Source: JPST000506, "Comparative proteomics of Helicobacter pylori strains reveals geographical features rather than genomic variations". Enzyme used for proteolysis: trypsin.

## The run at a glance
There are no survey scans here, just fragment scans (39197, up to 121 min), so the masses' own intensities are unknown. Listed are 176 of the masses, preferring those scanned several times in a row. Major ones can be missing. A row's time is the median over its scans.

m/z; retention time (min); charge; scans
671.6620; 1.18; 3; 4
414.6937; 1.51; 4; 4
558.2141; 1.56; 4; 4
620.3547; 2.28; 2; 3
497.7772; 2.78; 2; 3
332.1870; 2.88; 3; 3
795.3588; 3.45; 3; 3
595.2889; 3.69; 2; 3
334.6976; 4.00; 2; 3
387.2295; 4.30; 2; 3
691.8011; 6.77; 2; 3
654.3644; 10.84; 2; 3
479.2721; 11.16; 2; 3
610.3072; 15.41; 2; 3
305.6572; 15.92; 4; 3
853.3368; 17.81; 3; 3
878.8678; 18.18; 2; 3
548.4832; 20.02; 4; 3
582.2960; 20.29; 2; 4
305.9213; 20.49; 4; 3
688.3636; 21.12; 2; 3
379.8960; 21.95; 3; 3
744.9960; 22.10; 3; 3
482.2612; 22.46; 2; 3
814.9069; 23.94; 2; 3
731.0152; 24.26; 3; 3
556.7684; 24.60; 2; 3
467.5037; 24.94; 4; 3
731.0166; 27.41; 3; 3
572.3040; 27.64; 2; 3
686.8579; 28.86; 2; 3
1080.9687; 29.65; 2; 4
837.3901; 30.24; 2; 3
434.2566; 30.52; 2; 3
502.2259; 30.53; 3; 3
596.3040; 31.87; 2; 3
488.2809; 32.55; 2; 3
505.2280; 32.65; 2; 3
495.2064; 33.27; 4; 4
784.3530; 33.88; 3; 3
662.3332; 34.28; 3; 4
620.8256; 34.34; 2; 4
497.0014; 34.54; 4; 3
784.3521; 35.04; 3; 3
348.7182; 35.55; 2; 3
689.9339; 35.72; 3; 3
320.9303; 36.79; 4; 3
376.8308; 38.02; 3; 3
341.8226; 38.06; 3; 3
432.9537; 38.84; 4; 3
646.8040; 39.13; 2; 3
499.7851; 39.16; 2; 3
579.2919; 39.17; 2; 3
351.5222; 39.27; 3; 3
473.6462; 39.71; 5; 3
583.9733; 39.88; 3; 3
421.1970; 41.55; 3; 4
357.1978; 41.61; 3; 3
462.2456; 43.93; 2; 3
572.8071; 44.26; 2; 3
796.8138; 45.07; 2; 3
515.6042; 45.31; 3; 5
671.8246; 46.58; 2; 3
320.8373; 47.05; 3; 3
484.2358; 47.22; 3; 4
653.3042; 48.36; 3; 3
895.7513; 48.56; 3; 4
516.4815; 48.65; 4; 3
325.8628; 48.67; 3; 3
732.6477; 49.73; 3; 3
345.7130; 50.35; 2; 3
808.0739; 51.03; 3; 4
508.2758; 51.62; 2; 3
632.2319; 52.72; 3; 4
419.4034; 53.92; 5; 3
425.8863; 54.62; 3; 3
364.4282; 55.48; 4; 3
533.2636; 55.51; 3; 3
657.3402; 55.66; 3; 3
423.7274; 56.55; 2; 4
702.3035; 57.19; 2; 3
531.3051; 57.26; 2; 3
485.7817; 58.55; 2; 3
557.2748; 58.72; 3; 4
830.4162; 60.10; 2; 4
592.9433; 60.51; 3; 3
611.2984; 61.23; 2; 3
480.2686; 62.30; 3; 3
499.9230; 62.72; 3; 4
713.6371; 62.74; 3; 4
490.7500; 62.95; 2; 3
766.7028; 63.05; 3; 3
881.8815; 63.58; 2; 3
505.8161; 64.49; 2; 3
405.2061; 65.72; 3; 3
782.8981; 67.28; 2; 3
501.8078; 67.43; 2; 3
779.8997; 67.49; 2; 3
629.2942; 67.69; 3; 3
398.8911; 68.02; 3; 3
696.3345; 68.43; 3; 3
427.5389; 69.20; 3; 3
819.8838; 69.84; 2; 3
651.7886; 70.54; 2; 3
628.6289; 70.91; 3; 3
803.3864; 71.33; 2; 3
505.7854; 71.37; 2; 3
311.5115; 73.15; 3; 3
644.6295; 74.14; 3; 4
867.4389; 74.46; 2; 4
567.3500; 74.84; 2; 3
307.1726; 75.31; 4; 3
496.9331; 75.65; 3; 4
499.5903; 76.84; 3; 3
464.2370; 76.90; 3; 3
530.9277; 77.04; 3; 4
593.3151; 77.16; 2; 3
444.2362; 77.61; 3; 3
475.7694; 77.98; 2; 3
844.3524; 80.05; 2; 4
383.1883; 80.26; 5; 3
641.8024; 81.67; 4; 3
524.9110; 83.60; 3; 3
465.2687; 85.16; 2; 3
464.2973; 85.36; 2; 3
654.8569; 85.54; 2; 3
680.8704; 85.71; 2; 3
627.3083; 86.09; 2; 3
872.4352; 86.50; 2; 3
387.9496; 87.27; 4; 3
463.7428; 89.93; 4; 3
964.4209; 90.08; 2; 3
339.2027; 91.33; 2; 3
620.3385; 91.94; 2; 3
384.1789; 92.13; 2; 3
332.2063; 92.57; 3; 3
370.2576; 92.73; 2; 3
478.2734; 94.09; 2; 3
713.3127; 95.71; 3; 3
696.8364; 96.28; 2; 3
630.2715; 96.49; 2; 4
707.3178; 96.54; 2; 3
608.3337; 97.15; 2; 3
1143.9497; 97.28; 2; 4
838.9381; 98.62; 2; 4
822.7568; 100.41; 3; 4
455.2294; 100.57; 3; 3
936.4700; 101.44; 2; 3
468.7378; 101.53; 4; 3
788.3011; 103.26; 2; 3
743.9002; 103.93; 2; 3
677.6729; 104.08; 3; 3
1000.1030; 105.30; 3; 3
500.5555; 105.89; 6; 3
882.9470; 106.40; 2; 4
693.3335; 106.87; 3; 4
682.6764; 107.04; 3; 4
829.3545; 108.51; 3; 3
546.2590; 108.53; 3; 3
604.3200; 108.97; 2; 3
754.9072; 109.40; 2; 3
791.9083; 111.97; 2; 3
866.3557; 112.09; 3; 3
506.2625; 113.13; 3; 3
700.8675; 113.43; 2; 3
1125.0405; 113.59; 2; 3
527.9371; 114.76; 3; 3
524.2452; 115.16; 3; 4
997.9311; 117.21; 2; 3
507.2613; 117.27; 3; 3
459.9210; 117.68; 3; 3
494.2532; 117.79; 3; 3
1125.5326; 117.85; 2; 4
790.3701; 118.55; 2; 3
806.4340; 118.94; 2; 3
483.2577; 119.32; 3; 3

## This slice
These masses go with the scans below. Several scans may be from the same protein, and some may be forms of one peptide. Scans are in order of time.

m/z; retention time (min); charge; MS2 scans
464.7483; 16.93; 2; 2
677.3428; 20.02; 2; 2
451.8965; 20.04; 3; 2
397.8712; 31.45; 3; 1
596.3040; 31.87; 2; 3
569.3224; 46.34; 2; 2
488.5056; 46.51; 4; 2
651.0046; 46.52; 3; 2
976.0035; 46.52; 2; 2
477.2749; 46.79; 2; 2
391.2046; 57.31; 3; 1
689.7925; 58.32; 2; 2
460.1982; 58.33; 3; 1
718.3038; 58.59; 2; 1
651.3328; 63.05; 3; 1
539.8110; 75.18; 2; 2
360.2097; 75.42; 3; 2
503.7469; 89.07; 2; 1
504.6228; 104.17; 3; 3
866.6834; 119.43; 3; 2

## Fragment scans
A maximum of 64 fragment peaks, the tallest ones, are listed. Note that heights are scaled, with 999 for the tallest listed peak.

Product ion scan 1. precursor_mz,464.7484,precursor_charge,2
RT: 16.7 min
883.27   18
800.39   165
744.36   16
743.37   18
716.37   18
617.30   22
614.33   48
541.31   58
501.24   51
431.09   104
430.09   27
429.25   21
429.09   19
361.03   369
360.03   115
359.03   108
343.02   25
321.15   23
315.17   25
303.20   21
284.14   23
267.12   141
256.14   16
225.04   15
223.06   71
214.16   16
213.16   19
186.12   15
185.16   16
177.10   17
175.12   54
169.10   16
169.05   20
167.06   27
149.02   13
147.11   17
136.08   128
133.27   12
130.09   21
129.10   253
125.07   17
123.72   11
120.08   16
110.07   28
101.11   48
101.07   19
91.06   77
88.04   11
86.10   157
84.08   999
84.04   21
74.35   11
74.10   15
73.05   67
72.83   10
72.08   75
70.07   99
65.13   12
Candidate: KGELYYR
Conf.: 99%
Fragment assignments: imm. E-H2O = 84.04, imm. K-NH3 = 84.08, imm. L/I = 86.10, a1 = 101.11, imm. Y = 136.08, b2-NH3 = 169.10, y1 = 175.12, b2 = 186.12, b3 = 315.17, y2-NH3 = 321.15, y3 = 501.24, y4 = 614.33, y5 = 743.37, y6 = 800.39

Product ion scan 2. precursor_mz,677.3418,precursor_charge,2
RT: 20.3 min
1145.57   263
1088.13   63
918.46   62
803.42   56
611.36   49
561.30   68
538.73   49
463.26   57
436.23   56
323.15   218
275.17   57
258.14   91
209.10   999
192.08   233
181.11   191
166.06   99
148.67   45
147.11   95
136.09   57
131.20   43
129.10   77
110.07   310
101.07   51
Candidate: AHNIDLENTAQK
Conf.: 99%
Fragment assignments: imm. Q = 101.07, imm. H = 110.07, y1-H2O = 129.10, y1 = 147.11, a2 = 181.11, b2 = 209.10, y2-NH3 = 258.14, y2 = 275.17, b3 = 323.15, b4 = 436.23, y5 = 561.30, y7 = 803.42, y8 = 918.46, y10 = 1145.57

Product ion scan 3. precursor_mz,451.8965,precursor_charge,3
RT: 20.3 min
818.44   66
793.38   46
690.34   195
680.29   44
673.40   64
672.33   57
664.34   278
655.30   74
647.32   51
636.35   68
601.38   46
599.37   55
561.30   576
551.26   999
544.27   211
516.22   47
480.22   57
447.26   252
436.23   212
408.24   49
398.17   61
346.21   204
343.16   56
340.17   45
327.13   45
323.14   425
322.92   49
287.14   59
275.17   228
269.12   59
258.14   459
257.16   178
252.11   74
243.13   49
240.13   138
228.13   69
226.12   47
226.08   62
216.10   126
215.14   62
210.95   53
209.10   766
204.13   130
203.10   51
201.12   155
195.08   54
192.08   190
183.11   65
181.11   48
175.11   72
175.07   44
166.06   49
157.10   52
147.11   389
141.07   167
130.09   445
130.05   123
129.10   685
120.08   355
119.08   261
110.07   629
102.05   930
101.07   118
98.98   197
Same neutral mass as scan 2, at another charge and at about the same time. The peaks in common include that scan's b2, b3, b4, y1, y2 and y5.
Candidate: AHNIDLENTAQK
Conf.: 99%
Fragment assignments: imm. Q = 101.07, imm. E = 102.05, imm. H = 110.07, y1-H2O = 129.10, y1-NH3 = 130.09, y1 = 147.11, a2 = 181.11, b2 = 209.10, int LE-CO = 215.14, int NT = 216.10, int NI = 228.13, int LE = 243.13, int HN = 252.11, y2-H2O = 257.16, y2-NH3 = 258.14, int NTA-H2O = 269.12, y2 = 275.17, int NTA = 287.14, b3 = 323.14, int NID = 343.16, y3 = 346.21, a4 = 408.24, b4 = 436.23, y4 = 447.26, int HNID = 480.22, y5-NH3 = 544.27, b5 = 551.26, y5 = 561.30, a6 = 636.35, b6-NH3 = 647.32, b6 = 664.34, y6-H2O = 672.33, y6 = 690.34, b7 = 793.38

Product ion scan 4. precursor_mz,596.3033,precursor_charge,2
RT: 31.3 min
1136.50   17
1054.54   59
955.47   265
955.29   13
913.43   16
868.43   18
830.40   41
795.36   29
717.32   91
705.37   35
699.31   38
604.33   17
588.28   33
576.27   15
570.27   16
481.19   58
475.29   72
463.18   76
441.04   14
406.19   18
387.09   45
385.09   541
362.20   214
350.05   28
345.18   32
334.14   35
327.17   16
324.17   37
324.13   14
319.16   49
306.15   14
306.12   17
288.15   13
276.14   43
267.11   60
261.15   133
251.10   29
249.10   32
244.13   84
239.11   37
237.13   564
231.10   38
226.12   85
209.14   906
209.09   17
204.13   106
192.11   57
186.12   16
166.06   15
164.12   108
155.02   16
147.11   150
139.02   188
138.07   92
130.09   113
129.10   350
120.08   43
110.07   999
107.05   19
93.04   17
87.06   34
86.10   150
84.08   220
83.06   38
Candidate: HVSYTEITNK
Conf.: 99%
Fragment assignments: imm. K-NH3 = 84.08, imm. L/I = 86.10, imm. N = 87.06, imm. H = 110.07, y1-H2O = 129.10, y1-NH3 = 130.09, y1 = 147.11, a2 = 209.14, int TE = 231.10, b2 = 237.13, y2-NH3 = 244.13, int SY = 251.10, y2 = 261.15, b3-H2O = 306.15, b3 = 324.17, y3-NH3 = 345.18, y3 = 362.20, y4 = 475.29, int SYTE = 481.19, b5-H2O = 570.27, b5 = 588.28, y5 = 604.33, b6-H2O = 699.31, y6 = 705.37, b6 = 717.32, b7 = 830.40, y7 = 868.43, b8-H2O = 913.43, y8 = 955.47, y9 = 1054.54

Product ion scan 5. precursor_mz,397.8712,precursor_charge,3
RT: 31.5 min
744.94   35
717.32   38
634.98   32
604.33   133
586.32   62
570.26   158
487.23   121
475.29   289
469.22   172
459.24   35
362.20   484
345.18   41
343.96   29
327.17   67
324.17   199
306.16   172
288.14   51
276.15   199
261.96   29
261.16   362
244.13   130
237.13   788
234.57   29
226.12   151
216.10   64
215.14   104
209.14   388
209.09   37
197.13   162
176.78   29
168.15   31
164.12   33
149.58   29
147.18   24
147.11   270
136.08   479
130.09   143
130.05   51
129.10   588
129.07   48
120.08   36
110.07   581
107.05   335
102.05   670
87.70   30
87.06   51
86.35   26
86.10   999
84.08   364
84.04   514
The same neutral mass as scan 4, in a different charge state and at about the same time. Recurring here: that scan's b2, b3, b6, y1, y2, y3, y4 and y5.
Candidate: HVSYTEITNK
Conf.: 99%
Fragment assignments: imm. E-H2O = 84.04, imm. K-NH3 = 84.08, imm. L/I = 86.10, imm. N = 87.06, imm. E = 102.05, imm. H = 110.07, y1-H2O = 129.10, y1-NH3 = 130.09, imm. Y = 136.08, y1 = 147.11, int IT-H2O = 197.13, a2 = 209.14, int IT = 215.14, int TN = 216.10, b2 = 237.13, y2-NH3 = 244.13, y2 = 261.16, b3-H2O = 306.16, b3 = 324.17, y3-NH3 = 345.18, y3 = 362.20, b4-H2O = 469.22, y4 = 475.29, b4 = 487.23, b5-H2O = 570.26, y5-H2O = 586.32, y5 = 604.33, b6 = 717.32

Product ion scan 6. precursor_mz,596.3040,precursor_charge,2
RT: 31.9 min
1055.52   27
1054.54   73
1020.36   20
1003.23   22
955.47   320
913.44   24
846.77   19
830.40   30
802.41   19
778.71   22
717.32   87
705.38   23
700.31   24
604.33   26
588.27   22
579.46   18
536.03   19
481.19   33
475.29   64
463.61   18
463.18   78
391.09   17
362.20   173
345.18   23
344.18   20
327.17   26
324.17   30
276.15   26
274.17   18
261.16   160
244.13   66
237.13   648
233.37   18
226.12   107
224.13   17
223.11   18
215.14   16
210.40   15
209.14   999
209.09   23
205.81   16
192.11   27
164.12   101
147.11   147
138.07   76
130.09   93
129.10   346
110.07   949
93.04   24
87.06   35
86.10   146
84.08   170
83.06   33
The same precursor as scan 4. Recurring here: scan 4's y1, y2, y3, y4, y5, y6, y8 and y9.
Candidate: HVSYTEITNK
Conf.: 99%
Fragment assignments: imm. K-NH3 = 84.08, imm. L/I = 86.10, imm. N = 87.06, imm. H = 110.07, y1-H2O = 129.10, y1-NH3 = 130.09, y1 = 147.11, a2 = 209.14, int IT = 215.14, b2 = 237.13, y2-NH3 = 244.13, y2 = 261.16, b3 = 324.17, y6-H2O^2 = 344.18, y3-NH3 = 345.18, y3 = 362.20, y4 = 475.29, int SYTE = 481.19, b5 = 588.27, y5 = 604.33, y6 = 705.38, b6 = 717.32, a7 = 802.41, b7 = 830.40, b8-H2O = 913.44, y8 = 955.47, y9 = 1054.54

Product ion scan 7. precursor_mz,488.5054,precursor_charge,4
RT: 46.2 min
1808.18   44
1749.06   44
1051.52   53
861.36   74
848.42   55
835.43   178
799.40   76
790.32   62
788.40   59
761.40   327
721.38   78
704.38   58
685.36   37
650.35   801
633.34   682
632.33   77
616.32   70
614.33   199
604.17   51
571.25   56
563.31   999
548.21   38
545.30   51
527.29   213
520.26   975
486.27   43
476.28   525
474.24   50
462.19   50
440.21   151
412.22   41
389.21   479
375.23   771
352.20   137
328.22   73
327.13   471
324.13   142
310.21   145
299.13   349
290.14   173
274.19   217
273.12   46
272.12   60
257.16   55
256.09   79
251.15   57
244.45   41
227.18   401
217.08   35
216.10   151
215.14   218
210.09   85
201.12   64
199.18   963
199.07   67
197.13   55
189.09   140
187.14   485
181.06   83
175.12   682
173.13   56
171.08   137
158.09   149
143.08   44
Candidate: ILTLHADHSQNASSTTVR
Conf.: 99%
Fragment assignments: y1-NH3 = 158.09, int ST-H2O = 171.08, int TV-CO = 173.13, y1 = 175.12, int LT-CO = 187.14, int ST = 189.09, int LT-H2O = 197.13, a2 = 199.18, int TV = 201.12, int LT = 215.14, int SQ = 216.10, b2 = 227.18, int LH = 251.15, y2-NH3 = 257.16, int NAS = 273.12, y2 = 274.19, b3-H2O = 310.21, int HAD = 324.13, b3 = 328.22, int TLH = 352.20, y3 = 375.23, y4 = 476.28, y5-H2O = 545.30, y5 = 563.31, y6-H2O = 632.33, y6 = 650.35, y7 = 721.38, y8 = 835.43

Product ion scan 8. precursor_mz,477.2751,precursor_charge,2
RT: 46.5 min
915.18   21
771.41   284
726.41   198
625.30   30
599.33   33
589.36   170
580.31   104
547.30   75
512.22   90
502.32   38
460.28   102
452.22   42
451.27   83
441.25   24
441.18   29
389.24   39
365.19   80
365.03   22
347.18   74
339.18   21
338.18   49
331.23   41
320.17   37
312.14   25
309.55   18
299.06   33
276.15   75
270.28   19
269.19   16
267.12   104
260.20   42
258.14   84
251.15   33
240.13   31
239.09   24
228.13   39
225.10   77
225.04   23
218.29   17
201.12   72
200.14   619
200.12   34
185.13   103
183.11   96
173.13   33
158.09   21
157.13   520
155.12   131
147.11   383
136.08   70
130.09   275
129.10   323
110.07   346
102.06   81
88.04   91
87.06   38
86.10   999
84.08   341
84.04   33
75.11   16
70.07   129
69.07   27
Candidate: NIHSILEK
Conf.: 99%
Fragment assignments: imm. E-H2O = 84.04, imm. K-NH3 = 84.08, imm. L/I = 86.10, a1 = 87.06, imm. E = 102.06, imm. H = 110.07, y1-H2O = 129.10, y1-NH3 = 130.09, y1 = 147.11, int SI-CO = 173.13, int SI-H2O = 183.11, a2 = 200.14, int SI = 201.12, int HS = 225.10, b2 = 228.13, int IH = 251.15, y2-H2O = 258.14, y2 = 276.15, int IHS-H2O = 320.17, int IHS = 338.18, b3-H2O = 347.18, b3 = 365.19, y3 = 389.24, int IHSI = 451.27, b4 = 452.22, y4 = 502.32, b5-H2O = 547.30, y5 = 589.36, y6 = 726.41

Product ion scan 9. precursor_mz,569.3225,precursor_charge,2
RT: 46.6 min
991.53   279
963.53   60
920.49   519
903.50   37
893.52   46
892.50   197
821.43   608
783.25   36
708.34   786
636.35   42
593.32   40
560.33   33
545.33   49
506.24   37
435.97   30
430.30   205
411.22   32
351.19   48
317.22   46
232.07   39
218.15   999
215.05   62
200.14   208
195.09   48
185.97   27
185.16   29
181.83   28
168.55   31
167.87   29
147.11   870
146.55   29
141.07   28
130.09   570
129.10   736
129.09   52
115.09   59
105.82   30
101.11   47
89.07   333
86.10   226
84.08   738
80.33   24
Candidate: GHRIEDLVAK
Conf.: 99%
Fragment assignments: imm. K-NH3 = 84.08, imm. L/I = 86.10, imm. K = 101.11, y1-H2O = 129.10, y1-NH3 = 130.09, y1 = 147.11, b2 = 195.09, y2-H2O = 200.14, y2 = 218.15, y3 = 317.22, b3 = 351.19, b7^2 = 411.22, y4 = 430.30, y5 = 545.33, b5 = 593.32, b6 = 708.34, b7 = 821.43, a8 = 892.50, b8 = 920.49, b9 = 991.53

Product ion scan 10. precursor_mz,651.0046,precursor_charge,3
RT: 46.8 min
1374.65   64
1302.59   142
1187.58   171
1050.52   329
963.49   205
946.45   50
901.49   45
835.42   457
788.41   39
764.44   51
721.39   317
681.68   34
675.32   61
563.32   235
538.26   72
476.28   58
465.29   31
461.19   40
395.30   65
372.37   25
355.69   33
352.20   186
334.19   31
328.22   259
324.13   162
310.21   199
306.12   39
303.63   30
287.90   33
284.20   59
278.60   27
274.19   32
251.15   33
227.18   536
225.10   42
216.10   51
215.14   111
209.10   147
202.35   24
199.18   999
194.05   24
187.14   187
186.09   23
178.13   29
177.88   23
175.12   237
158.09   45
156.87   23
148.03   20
Same neutral mass as scan 7, at another charge. Shared peaks include scan 7's b2, b3, y1, y2, y4, y5, y7 and y8.
Candidate: ILTLHADHSQNASSTTVR
Conf.: 99%
Fragment assignments: y1-NH3 = 158.09, y1 = 175.12, int NA = 186.09, int LT-CO = 187.14, a2 = 199.18, int HA = 209.10, int LT = 215.14, int SQ = 216.10, int HS = 225.10, b2 = 227.18, int LH = 251.15, y2 = 274.19, b3-H2O = 310.21, int HAD = 324.13, b3 = 328.22, y7-H2O^2 = 352.20, int HADH = 461.19, y4 = 476.28, y5 = 563.32, y7 = 721.39, b7 = 764.44, y8 = 835.42, b8 = 901.49, y9-NH3 = 946.45, y9 = 963.49, y10 = 1050.52, y11 = 1187.58, y12 = 1302.59

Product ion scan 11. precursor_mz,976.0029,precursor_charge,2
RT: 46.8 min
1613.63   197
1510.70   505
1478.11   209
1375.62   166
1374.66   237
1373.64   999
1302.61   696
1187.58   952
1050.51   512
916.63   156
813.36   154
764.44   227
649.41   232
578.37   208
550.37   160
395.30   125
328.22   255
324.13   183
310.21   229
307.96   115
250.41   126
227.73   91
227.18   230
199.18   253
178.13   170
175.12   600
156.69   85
The same neutral mass as scan 10, at another charge and at about the same time. Recurring here: that scan's b2, b3, b7, y1, y10, y11 and y12.
Candidate: ILTLHADHSQNASSTTVR
Conf.: 90%
Fragment assignments: y1 = 175.12, a2 = 199.18, b2 = 227.18, b3-H2O = 310.21, int HAD = 324.13, b3 = 328.22, a5 = 550.37, b5 = 578.37, b6 = 649.41, b7 = 764.44, y10 = 1050.51, y11 = 1187.58, y12 = 1302.61, y13 = 1373.64, y14 = 1510.70

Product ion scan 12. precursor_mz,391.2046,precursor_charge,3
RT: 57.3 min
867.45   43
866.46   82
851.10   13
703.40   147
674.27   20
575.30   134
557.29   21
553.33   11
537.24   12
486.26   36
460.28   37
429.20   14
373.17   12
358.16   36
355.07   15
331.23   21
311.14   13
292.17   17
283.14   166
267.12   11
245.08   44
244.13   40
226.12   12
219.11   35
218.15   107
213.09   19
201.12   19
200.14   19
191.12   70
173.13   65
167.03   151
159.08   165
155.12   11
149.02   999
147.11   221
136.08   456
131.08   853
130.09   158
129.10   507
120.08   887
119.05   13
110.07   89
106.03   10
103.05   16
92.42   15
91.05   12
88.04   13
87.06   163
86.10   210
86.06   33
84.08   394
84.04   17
Candidate: SAFYKDEIAK
Conf.: 99%
Fragment assignments: imm. E-H2O = 84.04, imm. K-NH3 = 84.08, imm. L/I = 86.10, imm. D = 88.04, imm. F = 120.08, y1-H2O = 129.10, y1-NH3 = 130.09, a2 = 131.08, imm. Y = 136.08, y1 = 147.11, b2 = 159.08, int AF-CO = 191.12, y2-H2O = 200.14, y2-NH3 = 201.12, y2 = 218.15, int AF = 219.11, int KD = 244.13, int DE = 245.08, int FY-CO = 283.14, int YK = 292.17, int FY = 311.14, y3 = 331.23, int DEI = 358.16, int KDE = 373.17, int DEIA = 429.20, y4 = 460.28, int KDEI = 486.26, y5-H2O = 557.29, y5 = 575.30, y6 = 703.40, y7 = 866.46

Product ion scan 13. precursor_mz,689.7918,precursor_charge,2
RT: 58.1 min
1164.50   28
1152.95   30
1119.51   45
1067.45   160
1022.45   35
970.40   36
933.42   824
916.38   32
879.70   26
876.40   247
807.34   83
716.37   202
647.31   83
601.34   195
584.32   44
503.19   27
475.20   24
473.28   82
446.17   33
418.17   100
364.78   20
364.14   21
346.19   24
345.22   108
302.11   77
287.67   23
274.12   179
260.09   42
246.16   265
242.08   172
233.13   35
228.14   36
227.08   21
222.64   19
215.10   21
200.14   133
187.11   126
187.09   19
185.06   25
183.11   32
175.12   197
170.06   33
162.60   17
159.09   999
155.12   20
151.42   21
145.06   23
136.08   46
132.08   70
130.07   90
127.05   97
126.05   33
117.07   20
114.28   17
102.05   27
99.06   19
Candidate: GSDWGC[Carbamidomethyl]DQQVAR
Conf.: 99%
Fragment assignments: a2 = 117.07, b2-H2O = 127.05, b2 = 145.06, imm. W = 159.09, y1 = 175.12, int QV-CO = 200.14, int QV = 228.14, b3-H2O = 242.08, y2 = 246.16, b3 = 260.09, int DW-CO = 274.12, int DW = 302.11, y3 = 345.22, a4 = 418.17, b4 = 446.17, y4 = 473.28, b5 = 503.19, y5-NH3 = 584.32, y5 = 601.34, y6 = 716.37, y7 = 876.40, y8 = 933.42, y9 = 1119.51

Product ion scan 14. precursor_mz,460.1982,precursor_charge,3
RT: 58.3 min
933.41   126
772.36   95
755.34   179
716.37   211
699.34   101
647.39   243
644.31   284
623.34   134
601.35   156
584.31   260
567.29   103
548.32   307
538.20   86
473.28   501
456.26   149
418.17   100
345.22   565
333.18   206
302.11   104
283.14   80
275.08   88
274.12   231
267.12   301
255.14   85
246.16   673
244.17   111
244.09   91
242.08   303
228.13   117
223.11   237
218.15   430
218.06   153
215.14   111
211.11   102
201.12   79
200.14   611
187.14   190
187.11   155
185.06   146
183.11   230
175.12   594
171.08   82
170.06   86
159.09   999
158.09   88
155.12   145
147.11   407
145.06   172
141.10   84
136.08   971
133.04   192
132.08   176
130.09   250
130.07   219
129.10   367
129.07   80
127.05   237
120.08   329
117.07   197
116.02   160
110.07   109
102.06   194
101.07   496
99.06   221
The same neutral mass as scan 13, at another charge and at about the same time. Shared peaks include that scan's b2, y1, y2, y3, y4, y5, y6 and y8.
Candidate: GSDWGC[Carbamidomethyl]DQQVAR
Conf.: 99%
Fragment assignments: imm. Q = 101.07, a2 = 117.07, b2-H2O = 127.05, imm. C(cam) = 133.04, b2 = 145.06, y1-NH3 = 158.09, imm. W = 159.09, y1 = 175.12, b3-H2O = 242.08, y2 = 246.16, y3 = 345.22, y4-NH3 = 456.26, y4 = 473.28, y5-NH3 = 584.31, y5 = 601.35, y6-NH3 = 699.34, y6 = 716.37, y8 = 933.41

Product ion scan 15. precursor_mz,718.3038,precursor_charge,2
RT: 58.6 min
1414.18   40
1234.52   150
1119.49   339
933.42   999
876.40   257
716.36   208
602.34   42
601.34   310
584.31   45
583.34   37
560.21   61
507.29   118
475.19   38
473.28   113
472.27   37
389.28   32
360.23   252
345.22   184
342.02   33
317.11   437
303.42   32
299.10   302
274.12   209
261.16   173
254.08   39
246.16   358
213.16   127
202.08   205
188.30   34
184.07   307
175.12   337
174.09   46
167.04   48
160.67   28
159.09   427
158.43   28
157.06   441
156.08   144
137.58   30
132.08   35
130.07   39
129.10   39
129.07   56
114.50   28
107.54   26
Compared with scan 14, this peptide measures about 57.02 Da heavier. The peaks in common include scan 14's y1, y2, y3, y4, y5, y6 and y8. Moved by the same mass: scan 14's b2 to 202.08.
Candidate: [Carbamidomethyl]-GSDWGC[Carbamidomethyl]DQQVAR
Conf.: 70%
Fragment assignments: imm. W = 159.09, a2 = 174.09, y1 = 175.12, b2-H2O = 184.07, b2 = 202.08, y2 = 246.16, b3-H2O = 299.10, b3 = 317.11, y3 = 345.22, y4 = 473.28, b5 = 560.21, y5-NH3 = 584.31, y5 = 601.34, y6 = 716.36, y7 = 876.40, y8 = 933.42, y9 = 1119.49, y10 = 1234.52

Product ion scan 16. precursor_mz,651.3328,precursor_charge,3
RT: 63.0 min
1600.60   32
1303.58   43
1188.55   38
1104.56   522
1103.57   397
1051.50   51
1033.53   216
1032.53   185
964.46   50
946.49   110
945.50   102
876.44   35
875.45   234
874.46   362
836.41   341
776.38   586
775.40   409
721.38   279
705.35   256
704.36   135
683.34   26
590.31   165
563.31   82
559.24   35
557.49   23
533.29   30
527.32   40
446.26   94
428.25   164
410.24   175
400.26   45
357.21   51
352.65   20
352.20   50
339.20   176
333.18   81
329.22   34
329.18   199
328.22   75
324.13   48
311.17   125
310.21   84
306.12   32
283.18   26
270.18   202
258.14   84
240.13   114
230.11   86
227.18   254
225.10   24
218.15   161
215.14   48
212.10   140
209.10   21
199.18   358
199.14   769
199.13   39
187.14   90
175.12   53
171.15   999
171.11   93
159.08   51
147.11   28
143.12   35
Relative to scan 7, this peptide measures about 0.98 Da heavier. Shared peaks include that scan's b2, b3, y1, y5 and y7. Moved by the same mass: that scan's y8 to 836.41.
Candidate: ILTLHADHSQN[Deamidated]ASSTTVR
Conf.: 99%
Fragment assignments: y1 = 175.12, a2 = 199.18, b2 = 227.18, b3-H2O = 310.21, b3 = 328.22, y5 = 563.31, y7-NH3 = 704.36, y7 = 721.38, y8 = 836.41, y9 = 964.46, y10 = 1051.50, y11 = 1188.55, y12 = 1303.58

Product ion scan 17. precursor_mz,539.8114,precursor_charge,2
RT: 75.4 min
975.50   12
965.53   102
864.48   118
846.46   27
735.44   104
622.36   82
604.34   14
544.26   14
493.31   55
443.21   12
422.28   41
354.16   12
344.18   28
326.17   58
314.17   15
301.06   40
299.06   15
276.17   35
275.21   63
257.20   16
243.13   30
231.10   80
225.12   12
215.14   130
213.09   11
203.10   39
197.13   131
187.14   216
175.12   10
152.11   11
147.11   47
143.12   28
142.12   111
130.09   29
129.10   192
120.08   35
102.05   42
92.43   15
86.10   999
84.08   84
Candidate: ITEIEAFKK
Conf.: 99%
Fragment assignments: imm. K-NH3 = 84.08, imm. L/I = 86.10, imm. E = 102.05, imm. F = 120.08, y1-H2O = 129.10, y1-NH3 = 130.09, y1 = 147.11, a2 = 187.14, b2-H2O = 197.13, int TE-CO = 203.10, int TE-H2O = 213.09, b2 = 215.14, int EI-H2O = 225.12, int TE = 231.10, int EI = 243.13, y2-H2O = 257.20, y2 = 275.21, int FK = 276.17, int IEA = 314.17, b3-H2O = 326.17, b3 = 344.18, y3 = 422.28, int EIEA = 443.21, y4 = 493.31, y5-H2O = 604.34, y5 = 622.36, y6 = 735.44, y7 = 864.48, y8 = 965.53

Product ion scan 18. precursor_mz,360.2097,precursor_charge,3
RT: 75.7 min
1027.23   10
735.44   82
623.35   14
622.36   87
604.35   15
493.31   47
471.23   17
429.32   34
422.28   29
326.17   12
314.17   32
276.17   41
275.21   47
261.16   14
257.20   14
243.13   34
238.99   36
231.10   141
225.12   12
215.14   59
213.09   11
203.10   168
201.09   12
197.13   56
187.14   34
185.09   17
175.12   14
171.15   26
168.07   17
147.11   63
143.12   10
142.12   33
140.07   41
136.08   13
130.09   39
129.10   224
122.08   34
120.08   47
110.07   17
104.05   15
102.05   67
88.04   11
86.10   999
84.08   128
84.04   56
The same neutral mass as scan 17, at another charge and at about the same time. Shared peaks include scan 17's b2, y1, y2, y3, y4, y5 and y6.
Candidate: ITEIEAFKK
Conf.: 99%
Fragment assignments: imm. E-H2O = 84.04, imm. K-NH3 = 84.08, imm. L/I = 86.10, imm. E = 102.05, imm. F = 120.08, y1-H2O = 129.10, y1-NH3 = 130.09, y1 = 147.11, a2 = 187.14, b2-H2O = 197.13, int EA = 201.09, int TE-CO = 203.10, int TE-H2O = 213.09, b2 = 215.14, int EI-H2O = 225.12, int TE = 231.10, int EI = 243.13, y2-H2O = 257.20, y2 = 275.21, int FK = 276.17, int IEA = 314.17, b3-H2O = 326.17, y3 = 422.28, y4 = 493.31, y5-H2O = 604.35, y5 = 622.36, y6 = 735.44

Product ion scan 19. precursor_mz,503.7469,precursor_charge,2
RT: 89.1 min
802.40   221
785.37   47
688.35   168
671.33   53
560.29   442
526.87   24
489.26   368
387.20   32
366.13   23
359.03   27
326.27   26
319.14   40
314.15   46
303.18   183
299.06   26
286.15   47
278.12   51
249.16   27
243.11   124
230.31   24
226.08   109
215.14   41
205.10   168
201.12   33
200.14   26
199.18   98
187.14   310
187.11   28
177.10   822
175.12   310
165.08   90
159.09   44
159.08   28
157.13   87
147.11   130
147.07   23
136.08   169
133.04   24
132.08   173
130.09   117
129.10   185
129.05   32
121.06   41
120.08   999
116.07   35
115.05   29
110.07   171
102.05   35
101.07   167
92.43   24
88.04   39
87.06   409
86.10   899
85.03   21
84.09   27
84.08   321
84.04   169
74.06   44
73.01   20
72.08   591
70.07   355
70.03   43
Candidate: GFNQAWQR
Conf.: 99%
Fragment assignments: imm. Q-NH3 = 84.04, imm. N = 87.06, imm. Q = 101.07, imm. F = 120.08, imm. W = 159.09, y1 = 175.12, a2 = 177.10, b2 = 205.10, int NQ = 243.11, y2-NH3 = 286.15, y2 = 303.18, int NQA = 314.15, b3 = 319.14, y3 = 489.26, y4 = 560.29, y5-NH3 = 671.33, y5 = 688.35, y6-NH3 = 785.37, y6 = 802.40

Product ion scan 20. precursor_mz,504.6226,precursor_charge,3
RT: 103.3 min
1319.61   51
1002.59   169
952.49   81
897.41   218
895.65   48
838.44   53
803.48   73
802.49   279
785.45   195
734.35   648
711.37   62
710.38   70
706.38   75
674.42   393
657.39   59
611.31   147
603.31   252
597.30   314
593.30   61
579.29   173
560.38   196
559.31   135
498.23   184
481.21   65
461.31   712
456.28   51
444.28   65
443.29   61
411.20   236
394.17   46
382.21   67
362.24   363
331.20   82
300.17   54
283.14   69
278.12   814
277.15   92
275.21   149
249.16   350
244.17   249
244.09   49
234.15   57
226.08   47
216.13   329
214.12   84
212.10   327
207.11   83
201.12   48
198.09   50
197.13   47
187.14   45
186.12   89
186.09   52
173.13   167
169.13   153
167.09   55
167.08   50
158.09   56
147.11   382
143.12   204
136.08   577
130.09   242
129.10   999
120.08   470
Candidate: VPNAQSLQNVVSKK
Conf.: 99%
Fragment assignments: y1-H2O = 129.10, y1-NH3 = 130.09, y1 = 147.11, a2 = 169.13, b2 = 197.13, y2 = 275.21, int PNA = 283.14, y3 = 362.24, b4 = 382.21, int PNAQ = 411.20, y4-H2O = 443.29, y4-NH3 = 444.28, y4 = 461.31, int PNAQS = 498.23, y5 = 560.38, b6-H2O = 579.29, b6 = 597.30, int PNAQSL = 611.31, y6-NH3 = 657.39, y6 = 674.42, b7 = 710.38, y7-NH3 = 785.45, b8 = 838.44, b9 = 952.49, y9 = 1002.59

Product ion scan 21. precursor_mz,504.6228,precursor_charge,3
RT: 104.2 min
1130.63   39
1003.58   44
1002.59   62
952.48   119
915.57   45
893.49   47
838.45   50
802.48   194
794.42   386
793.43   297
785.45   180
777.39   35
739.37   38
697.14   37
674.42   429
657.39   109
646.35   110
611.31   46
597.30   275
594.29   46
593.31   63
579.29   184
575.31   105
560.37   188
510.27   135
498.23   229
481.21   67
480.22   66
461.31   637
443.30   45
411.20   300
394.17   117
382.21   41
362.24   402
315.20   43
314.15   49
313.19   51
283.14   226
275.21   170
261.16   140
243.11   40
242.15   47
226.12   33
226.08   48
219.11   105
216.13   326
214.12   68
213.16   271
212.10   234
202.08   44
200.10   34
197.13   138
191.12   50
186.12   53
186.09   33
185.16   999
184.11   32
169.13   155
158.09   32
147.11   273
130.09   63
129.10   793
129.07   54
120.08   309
Same precursor as scan 20. Recurring here: scan 20's b9, y1, y2, y3, y4, y5, y6 and y9.
Candidate: VPNAQSLQNVVSKK
Conf.: 99%
Fragment assignments: y1-H2O = 129.10, y1-NH3 = 130.09, y1 = 147.11, a2 = 169.13, b2 = 197.13, y2 = 275.21, int PNA = 283.14, int NVV = 313.19, int NAQ = 314.15, int VSK = 315.20, y3 = 362.24, b4 = 382.21, int PNAQ = 411.20, y4-H2O = 443.30, y4 = 461.31, int PNAQS = 498.23, b5 = 510.27, y5 = 560.37, b6-H2O = 579.29, b6 = 597.30, int PNAQSL = 611.31, y6-NH3 = 657.39, y6 = 674.42, y7-NH3 = 785.45, y7 = 802.48, b8 = 838.45, y8 = 915.57, b9 = 952.48, y9 = 1002.59

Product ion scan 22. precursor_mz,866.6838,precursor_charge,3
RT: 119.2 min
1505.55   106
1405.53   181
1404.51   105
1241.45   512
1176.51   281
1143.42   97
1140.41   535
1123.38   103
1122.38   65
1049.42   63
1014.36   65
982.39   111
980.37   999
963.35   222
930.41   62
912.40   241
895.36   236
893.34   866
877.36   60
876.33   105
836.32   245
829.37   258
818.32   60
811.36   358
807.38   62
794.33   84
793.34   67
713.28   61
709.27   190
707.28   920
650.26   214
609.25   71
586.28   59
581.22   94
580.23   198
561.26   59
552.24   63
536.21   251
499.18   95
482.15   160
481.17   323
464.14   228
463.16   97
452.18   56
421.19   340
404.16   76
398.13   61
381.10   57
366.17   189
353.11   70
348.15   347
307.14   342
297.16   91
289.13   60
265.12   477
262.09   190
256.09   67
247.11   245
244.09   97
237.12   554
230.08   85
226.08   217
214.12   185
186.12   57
Candidate: ENNGTVDVTYTYTC[Carbamidomethyl]SGEGNDNC[Carbamidomethyl]K
Conf.: 99%
Fragment assignments: b2-H2O = 226.08, int TY-CO = 237.12, b2 = 244.09, int TY-H2O = 247.11, int TC[Carbamidomethyl] = 262.09, int TY = 265.12, y2-H2O = 289.13, y2 = 307.14, int TYT-H2O = 348.15, int TYT = 366.17, b4-NH3 = 398.13, y3-NH3 = 404.16, y3 = 421.19, b5-NH3 = 499.18, y4 = 536.21, y5 = 650.26, y6 = 707.28, b7-NH3 = 713.28, b8-H2O = 811.36, b8 = 829.37, y7 = 836.32, y15-H2O^2 = 876.33, y8 = 893.34, b9-H2O = 912.40, b9 = 930.41, y9-NH3 = 963.35, y9 = 980.37, y10-NH3 = 1123.38, y10 = 1140.41, b11-H2O = 1176.51, y11 = 1241.45, y12 = 1404.51, y13 = 1505.55

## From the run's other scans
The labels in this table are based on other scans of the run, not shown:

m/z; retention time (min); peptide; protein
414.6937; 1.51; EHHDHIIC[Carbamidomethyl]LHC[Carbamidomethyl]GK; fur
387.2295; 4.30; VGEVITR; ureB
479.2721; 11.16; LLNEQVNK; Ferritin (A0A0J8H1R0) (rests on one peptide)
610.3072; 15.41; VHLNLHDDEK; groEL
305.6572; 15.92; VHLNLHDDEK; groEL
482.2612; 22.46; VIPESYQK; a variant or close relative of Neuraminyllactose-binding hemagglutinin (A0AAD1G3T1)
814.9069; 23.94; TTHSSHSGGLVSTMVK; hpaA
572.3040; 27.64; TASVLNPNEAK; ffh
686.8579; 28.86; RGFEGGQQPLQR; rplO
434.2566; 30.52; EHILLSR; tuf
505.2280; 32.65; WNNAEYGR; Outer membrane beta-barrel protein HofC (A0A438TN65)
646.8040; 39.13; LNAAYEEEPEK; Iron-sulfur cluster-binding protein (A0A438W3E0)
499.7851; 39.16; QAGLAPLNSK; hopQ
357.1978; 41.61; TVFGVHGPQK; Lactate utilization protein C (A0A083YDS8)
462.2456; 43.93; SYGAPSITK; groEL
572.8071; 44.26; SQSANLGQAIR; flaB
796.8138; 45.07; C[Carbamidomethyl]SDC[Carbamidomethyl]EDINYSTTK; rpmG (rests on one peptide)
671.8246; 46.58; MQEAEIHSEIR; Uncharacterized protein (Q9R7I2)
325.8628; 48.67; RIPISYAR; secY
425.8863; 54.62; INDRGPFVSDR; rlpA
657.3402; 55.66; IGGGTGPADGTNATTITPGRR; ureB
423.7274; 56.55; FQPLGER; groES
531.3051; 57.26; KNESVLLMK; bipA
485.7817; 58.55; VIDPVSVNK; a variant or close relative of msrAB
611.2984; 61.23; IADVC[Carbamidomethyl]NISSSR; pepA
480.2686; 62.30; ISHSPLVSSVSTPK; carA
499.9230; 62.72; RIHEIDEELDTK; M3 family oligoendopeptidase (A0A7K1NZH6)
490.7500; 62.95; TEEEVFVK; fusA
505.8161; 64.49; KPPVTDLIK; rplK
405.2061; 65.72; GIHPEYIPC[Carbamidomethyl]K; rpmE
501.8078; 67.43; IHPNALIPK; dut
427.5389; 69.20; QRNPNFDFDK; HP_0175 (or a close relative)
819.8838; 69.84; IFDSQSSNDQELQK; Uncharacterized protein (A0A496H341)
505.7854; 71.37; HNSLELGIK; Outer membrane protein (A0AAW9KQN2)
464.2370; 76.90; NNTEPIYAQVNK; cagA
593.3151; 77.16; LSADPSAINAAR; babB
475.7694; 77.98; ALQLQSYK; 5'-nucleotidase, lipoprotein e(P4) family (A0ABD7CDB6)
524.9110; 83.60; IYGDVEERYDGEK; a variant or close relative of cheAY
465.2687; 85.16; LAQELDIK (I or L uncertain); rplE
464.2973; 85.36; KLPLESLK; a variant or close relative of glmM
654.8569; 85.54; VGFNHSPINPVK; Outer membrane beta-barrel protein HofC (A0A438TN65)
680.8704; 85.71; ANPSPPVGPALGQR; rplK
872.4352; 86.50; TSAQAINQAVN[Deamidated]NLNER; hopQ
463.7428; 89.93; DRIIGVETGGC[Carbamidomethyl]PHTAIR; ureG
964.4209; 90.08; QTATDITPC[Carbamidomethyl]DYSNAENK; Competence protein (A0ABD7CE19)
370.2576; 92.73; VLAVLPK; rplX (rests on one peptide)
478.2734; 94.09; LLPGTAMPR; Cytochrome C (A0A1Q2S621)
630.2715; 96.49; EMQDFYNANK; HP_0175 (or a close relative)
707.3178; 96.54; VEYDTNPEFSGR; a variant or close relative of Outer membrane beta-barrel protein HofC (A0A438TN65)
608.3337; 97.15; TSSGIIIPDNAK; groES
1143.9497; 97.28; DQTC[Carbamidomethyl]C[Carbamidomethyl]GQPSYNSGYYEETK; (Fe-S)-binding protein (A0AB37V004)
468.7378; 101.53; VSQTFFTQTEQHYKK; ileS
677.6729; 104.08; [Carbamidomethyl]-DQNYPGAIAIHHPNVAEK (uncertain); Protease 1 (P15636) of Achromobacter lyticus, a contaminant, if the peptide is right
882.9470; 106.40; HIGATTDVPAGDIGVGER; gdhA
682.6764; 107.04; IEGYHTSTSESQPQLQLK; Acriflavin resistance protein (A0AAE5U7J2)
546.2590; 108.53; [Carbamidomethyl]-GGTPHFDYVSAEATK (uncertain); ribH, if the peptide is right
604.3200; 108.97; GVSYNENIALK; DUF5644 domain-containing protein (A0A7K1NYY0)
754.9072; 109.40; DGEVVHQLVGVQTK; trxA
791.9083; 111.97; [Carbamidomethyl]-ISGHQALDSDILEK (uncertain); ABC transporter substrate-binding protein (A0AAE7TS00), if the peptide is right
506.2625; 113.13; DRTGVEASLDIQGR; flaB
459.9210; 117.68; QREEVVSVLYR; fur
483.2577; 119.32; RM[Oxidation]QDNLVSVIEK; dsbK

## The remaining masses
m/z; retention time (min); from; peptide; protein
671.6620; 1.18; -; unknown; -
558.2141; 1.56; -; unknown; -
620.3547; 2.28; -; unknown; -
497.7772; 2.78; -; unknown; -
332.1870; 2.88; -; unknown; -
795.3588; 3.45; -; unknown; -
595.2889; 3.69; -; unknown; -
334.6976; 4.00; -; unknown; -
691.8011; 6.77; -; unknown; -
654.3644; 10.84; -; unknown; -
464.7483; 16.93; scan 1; KGELYYR; gltA
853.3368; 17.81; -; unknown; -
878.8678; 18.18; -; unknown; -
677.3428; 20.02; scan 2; AHNIDLENTAQK; a variant or close relative of tal
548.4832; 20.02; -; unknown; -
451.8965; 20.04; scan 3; AHNIDLENTAQK; a variant or close relative of tal
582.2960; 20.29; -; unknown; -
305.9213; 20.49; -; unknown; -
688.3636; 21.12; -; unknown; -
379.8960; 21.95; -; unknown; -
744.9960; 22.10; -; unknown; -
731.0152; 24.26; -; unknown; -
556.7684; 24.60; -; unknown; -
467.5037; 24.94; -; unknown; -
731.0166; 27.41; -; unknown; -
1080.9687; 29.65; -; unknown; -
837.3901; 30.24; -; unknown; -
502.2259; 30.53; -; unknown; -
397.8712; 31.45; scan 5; HVSYTEITNK; a variant or close relative of babB
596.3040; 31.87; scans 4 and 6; HVSYTEITNK; a variant or close relative of babB
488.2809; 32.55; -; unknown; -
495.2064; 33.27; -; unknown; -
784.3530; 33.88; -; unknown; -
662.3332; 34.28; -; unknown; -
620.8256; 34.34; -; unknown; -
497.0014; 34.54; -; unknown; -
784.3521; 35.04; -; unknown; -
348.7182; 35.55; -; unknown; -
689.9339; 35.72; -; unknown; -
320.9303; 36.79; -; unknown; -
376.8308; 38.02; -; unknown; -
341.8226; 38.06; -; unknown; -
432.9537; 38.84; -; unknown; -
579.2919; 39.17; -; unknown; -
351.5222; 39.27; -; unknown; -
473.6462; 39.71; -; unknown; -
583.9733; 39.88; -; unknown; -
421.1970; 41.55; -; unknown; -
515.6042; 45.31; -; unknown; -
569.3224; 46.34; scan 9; GHRIEDLVAK; gltA
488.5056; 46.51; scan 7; ILTLHADHSQNASSTTVR; gltA
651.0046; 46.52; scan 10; ILTLHADHSQNASSTTVR; gltA
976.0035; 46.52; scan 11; ILTLHADHSQNASSTTVR; gltA
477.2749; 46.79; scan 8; NIHSILEK; Sialidase (A0A2Z2PB98)
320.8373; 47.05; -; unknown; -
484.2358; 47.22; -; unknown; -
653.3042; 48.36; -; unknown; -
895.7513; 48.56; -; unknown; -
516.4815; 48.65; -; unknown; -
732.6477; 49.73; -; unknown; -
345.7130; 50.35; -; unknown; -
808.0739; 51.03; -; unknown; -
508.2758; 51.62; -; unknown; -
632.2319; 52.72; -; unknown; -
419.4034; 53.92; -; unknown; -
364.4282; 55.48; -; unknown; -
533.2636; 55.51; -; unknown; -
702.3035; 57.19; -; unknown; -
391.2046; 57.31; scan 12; SAFYKDEIAK; tal
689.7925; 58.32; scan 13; GSDWGC[Carbamidomethyl]DQQVAR; frdA
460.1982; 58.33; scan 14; GSDWGC[Carbamidomethyl]DQQVAR; frdA
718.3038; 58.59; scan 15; [Carbamidomethyl]-GSDWGC[Carbamidomethyl]DQQVAR (uncertain); frdA, if the peptide is right
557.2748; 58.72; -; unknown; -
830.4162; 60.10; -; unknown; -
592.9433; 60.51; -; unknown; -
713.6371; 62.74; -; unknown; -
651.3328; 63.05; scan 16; ILTLHADHSQN[Deamidated]ASSTTVR; gltA
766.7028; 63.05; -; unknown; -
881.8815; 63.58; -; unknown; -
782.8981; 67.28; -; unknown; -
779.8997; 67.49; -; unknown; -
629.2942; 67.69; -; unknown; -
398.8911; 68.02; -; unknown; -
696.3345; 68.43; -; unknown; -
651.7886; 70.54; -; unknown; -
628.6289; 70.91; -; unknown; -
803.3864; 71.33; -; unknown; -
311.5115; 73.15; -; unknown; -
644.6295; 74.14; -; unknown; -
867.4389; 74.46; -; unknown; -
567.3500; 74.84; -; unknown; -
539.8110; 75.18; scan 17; ITEIEAFKK; tal
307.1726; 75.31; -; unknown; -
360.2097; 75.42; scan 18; ITEIEAFKK; tal
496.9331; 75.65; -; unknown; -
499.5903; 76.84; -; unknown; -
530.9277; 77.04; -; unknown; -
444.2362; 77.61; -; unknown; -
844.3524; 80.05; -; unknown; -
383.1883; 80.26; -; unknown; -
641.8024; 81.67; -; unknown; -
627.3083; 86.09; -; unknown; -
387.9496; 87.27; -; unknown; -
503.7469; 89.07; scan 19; GFNQAWQR; Restriction endonuclease subunit S (A0A1Q9JAG9)
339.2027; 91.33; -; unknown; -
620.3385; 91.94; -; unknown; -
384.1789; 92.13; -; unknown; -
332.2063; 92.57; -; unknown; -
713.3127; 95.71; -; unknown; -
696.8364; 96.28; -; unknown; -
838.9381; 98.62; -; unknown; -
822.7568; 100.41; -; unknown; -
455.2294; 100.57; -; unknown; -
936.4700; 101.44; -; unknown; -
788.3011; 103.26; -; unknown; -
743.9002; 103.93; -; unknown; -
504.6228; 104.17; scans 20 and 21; VPNAQSLQNVVSKK; a variant or close relative of babB
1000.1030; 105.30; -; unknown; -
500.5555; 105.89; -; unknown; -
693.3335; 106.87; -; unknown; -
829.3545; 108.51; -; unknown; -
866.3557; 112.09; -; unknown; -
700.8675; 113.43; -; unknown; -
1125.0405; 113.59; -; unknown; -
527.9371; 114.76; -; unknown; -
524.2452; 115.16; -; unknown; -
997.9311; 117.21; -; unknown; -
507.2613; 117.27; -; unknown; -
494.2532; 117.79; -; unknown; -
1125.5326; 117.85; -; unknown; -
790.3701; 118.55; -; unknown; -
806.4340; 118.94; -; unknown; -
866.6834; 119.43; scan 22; ENNGTVDVTYTYTC[Carbamidomethyl]SGEGNDNC[Carbamidomethyl]K; babB

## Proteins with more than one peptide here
- Scans 1, 7, 9, 10, 11 and 16: 3 peptides of Citrate synthase (gltA, P56062). These scans cover residues 63-79 and 231-248 of its 426 residues.
- Scans 2, 3, 12, 17 and 18: 3 peptides of Transaldolase (tal, A0AAE7P948) or of its close relatives.
- Scans 4, 5, 6, 20, 21 and 22: 3 peptides of Adhesin-binding fucosylated histo-blood group antigen (babB, Q7WV77) or of its close relatives.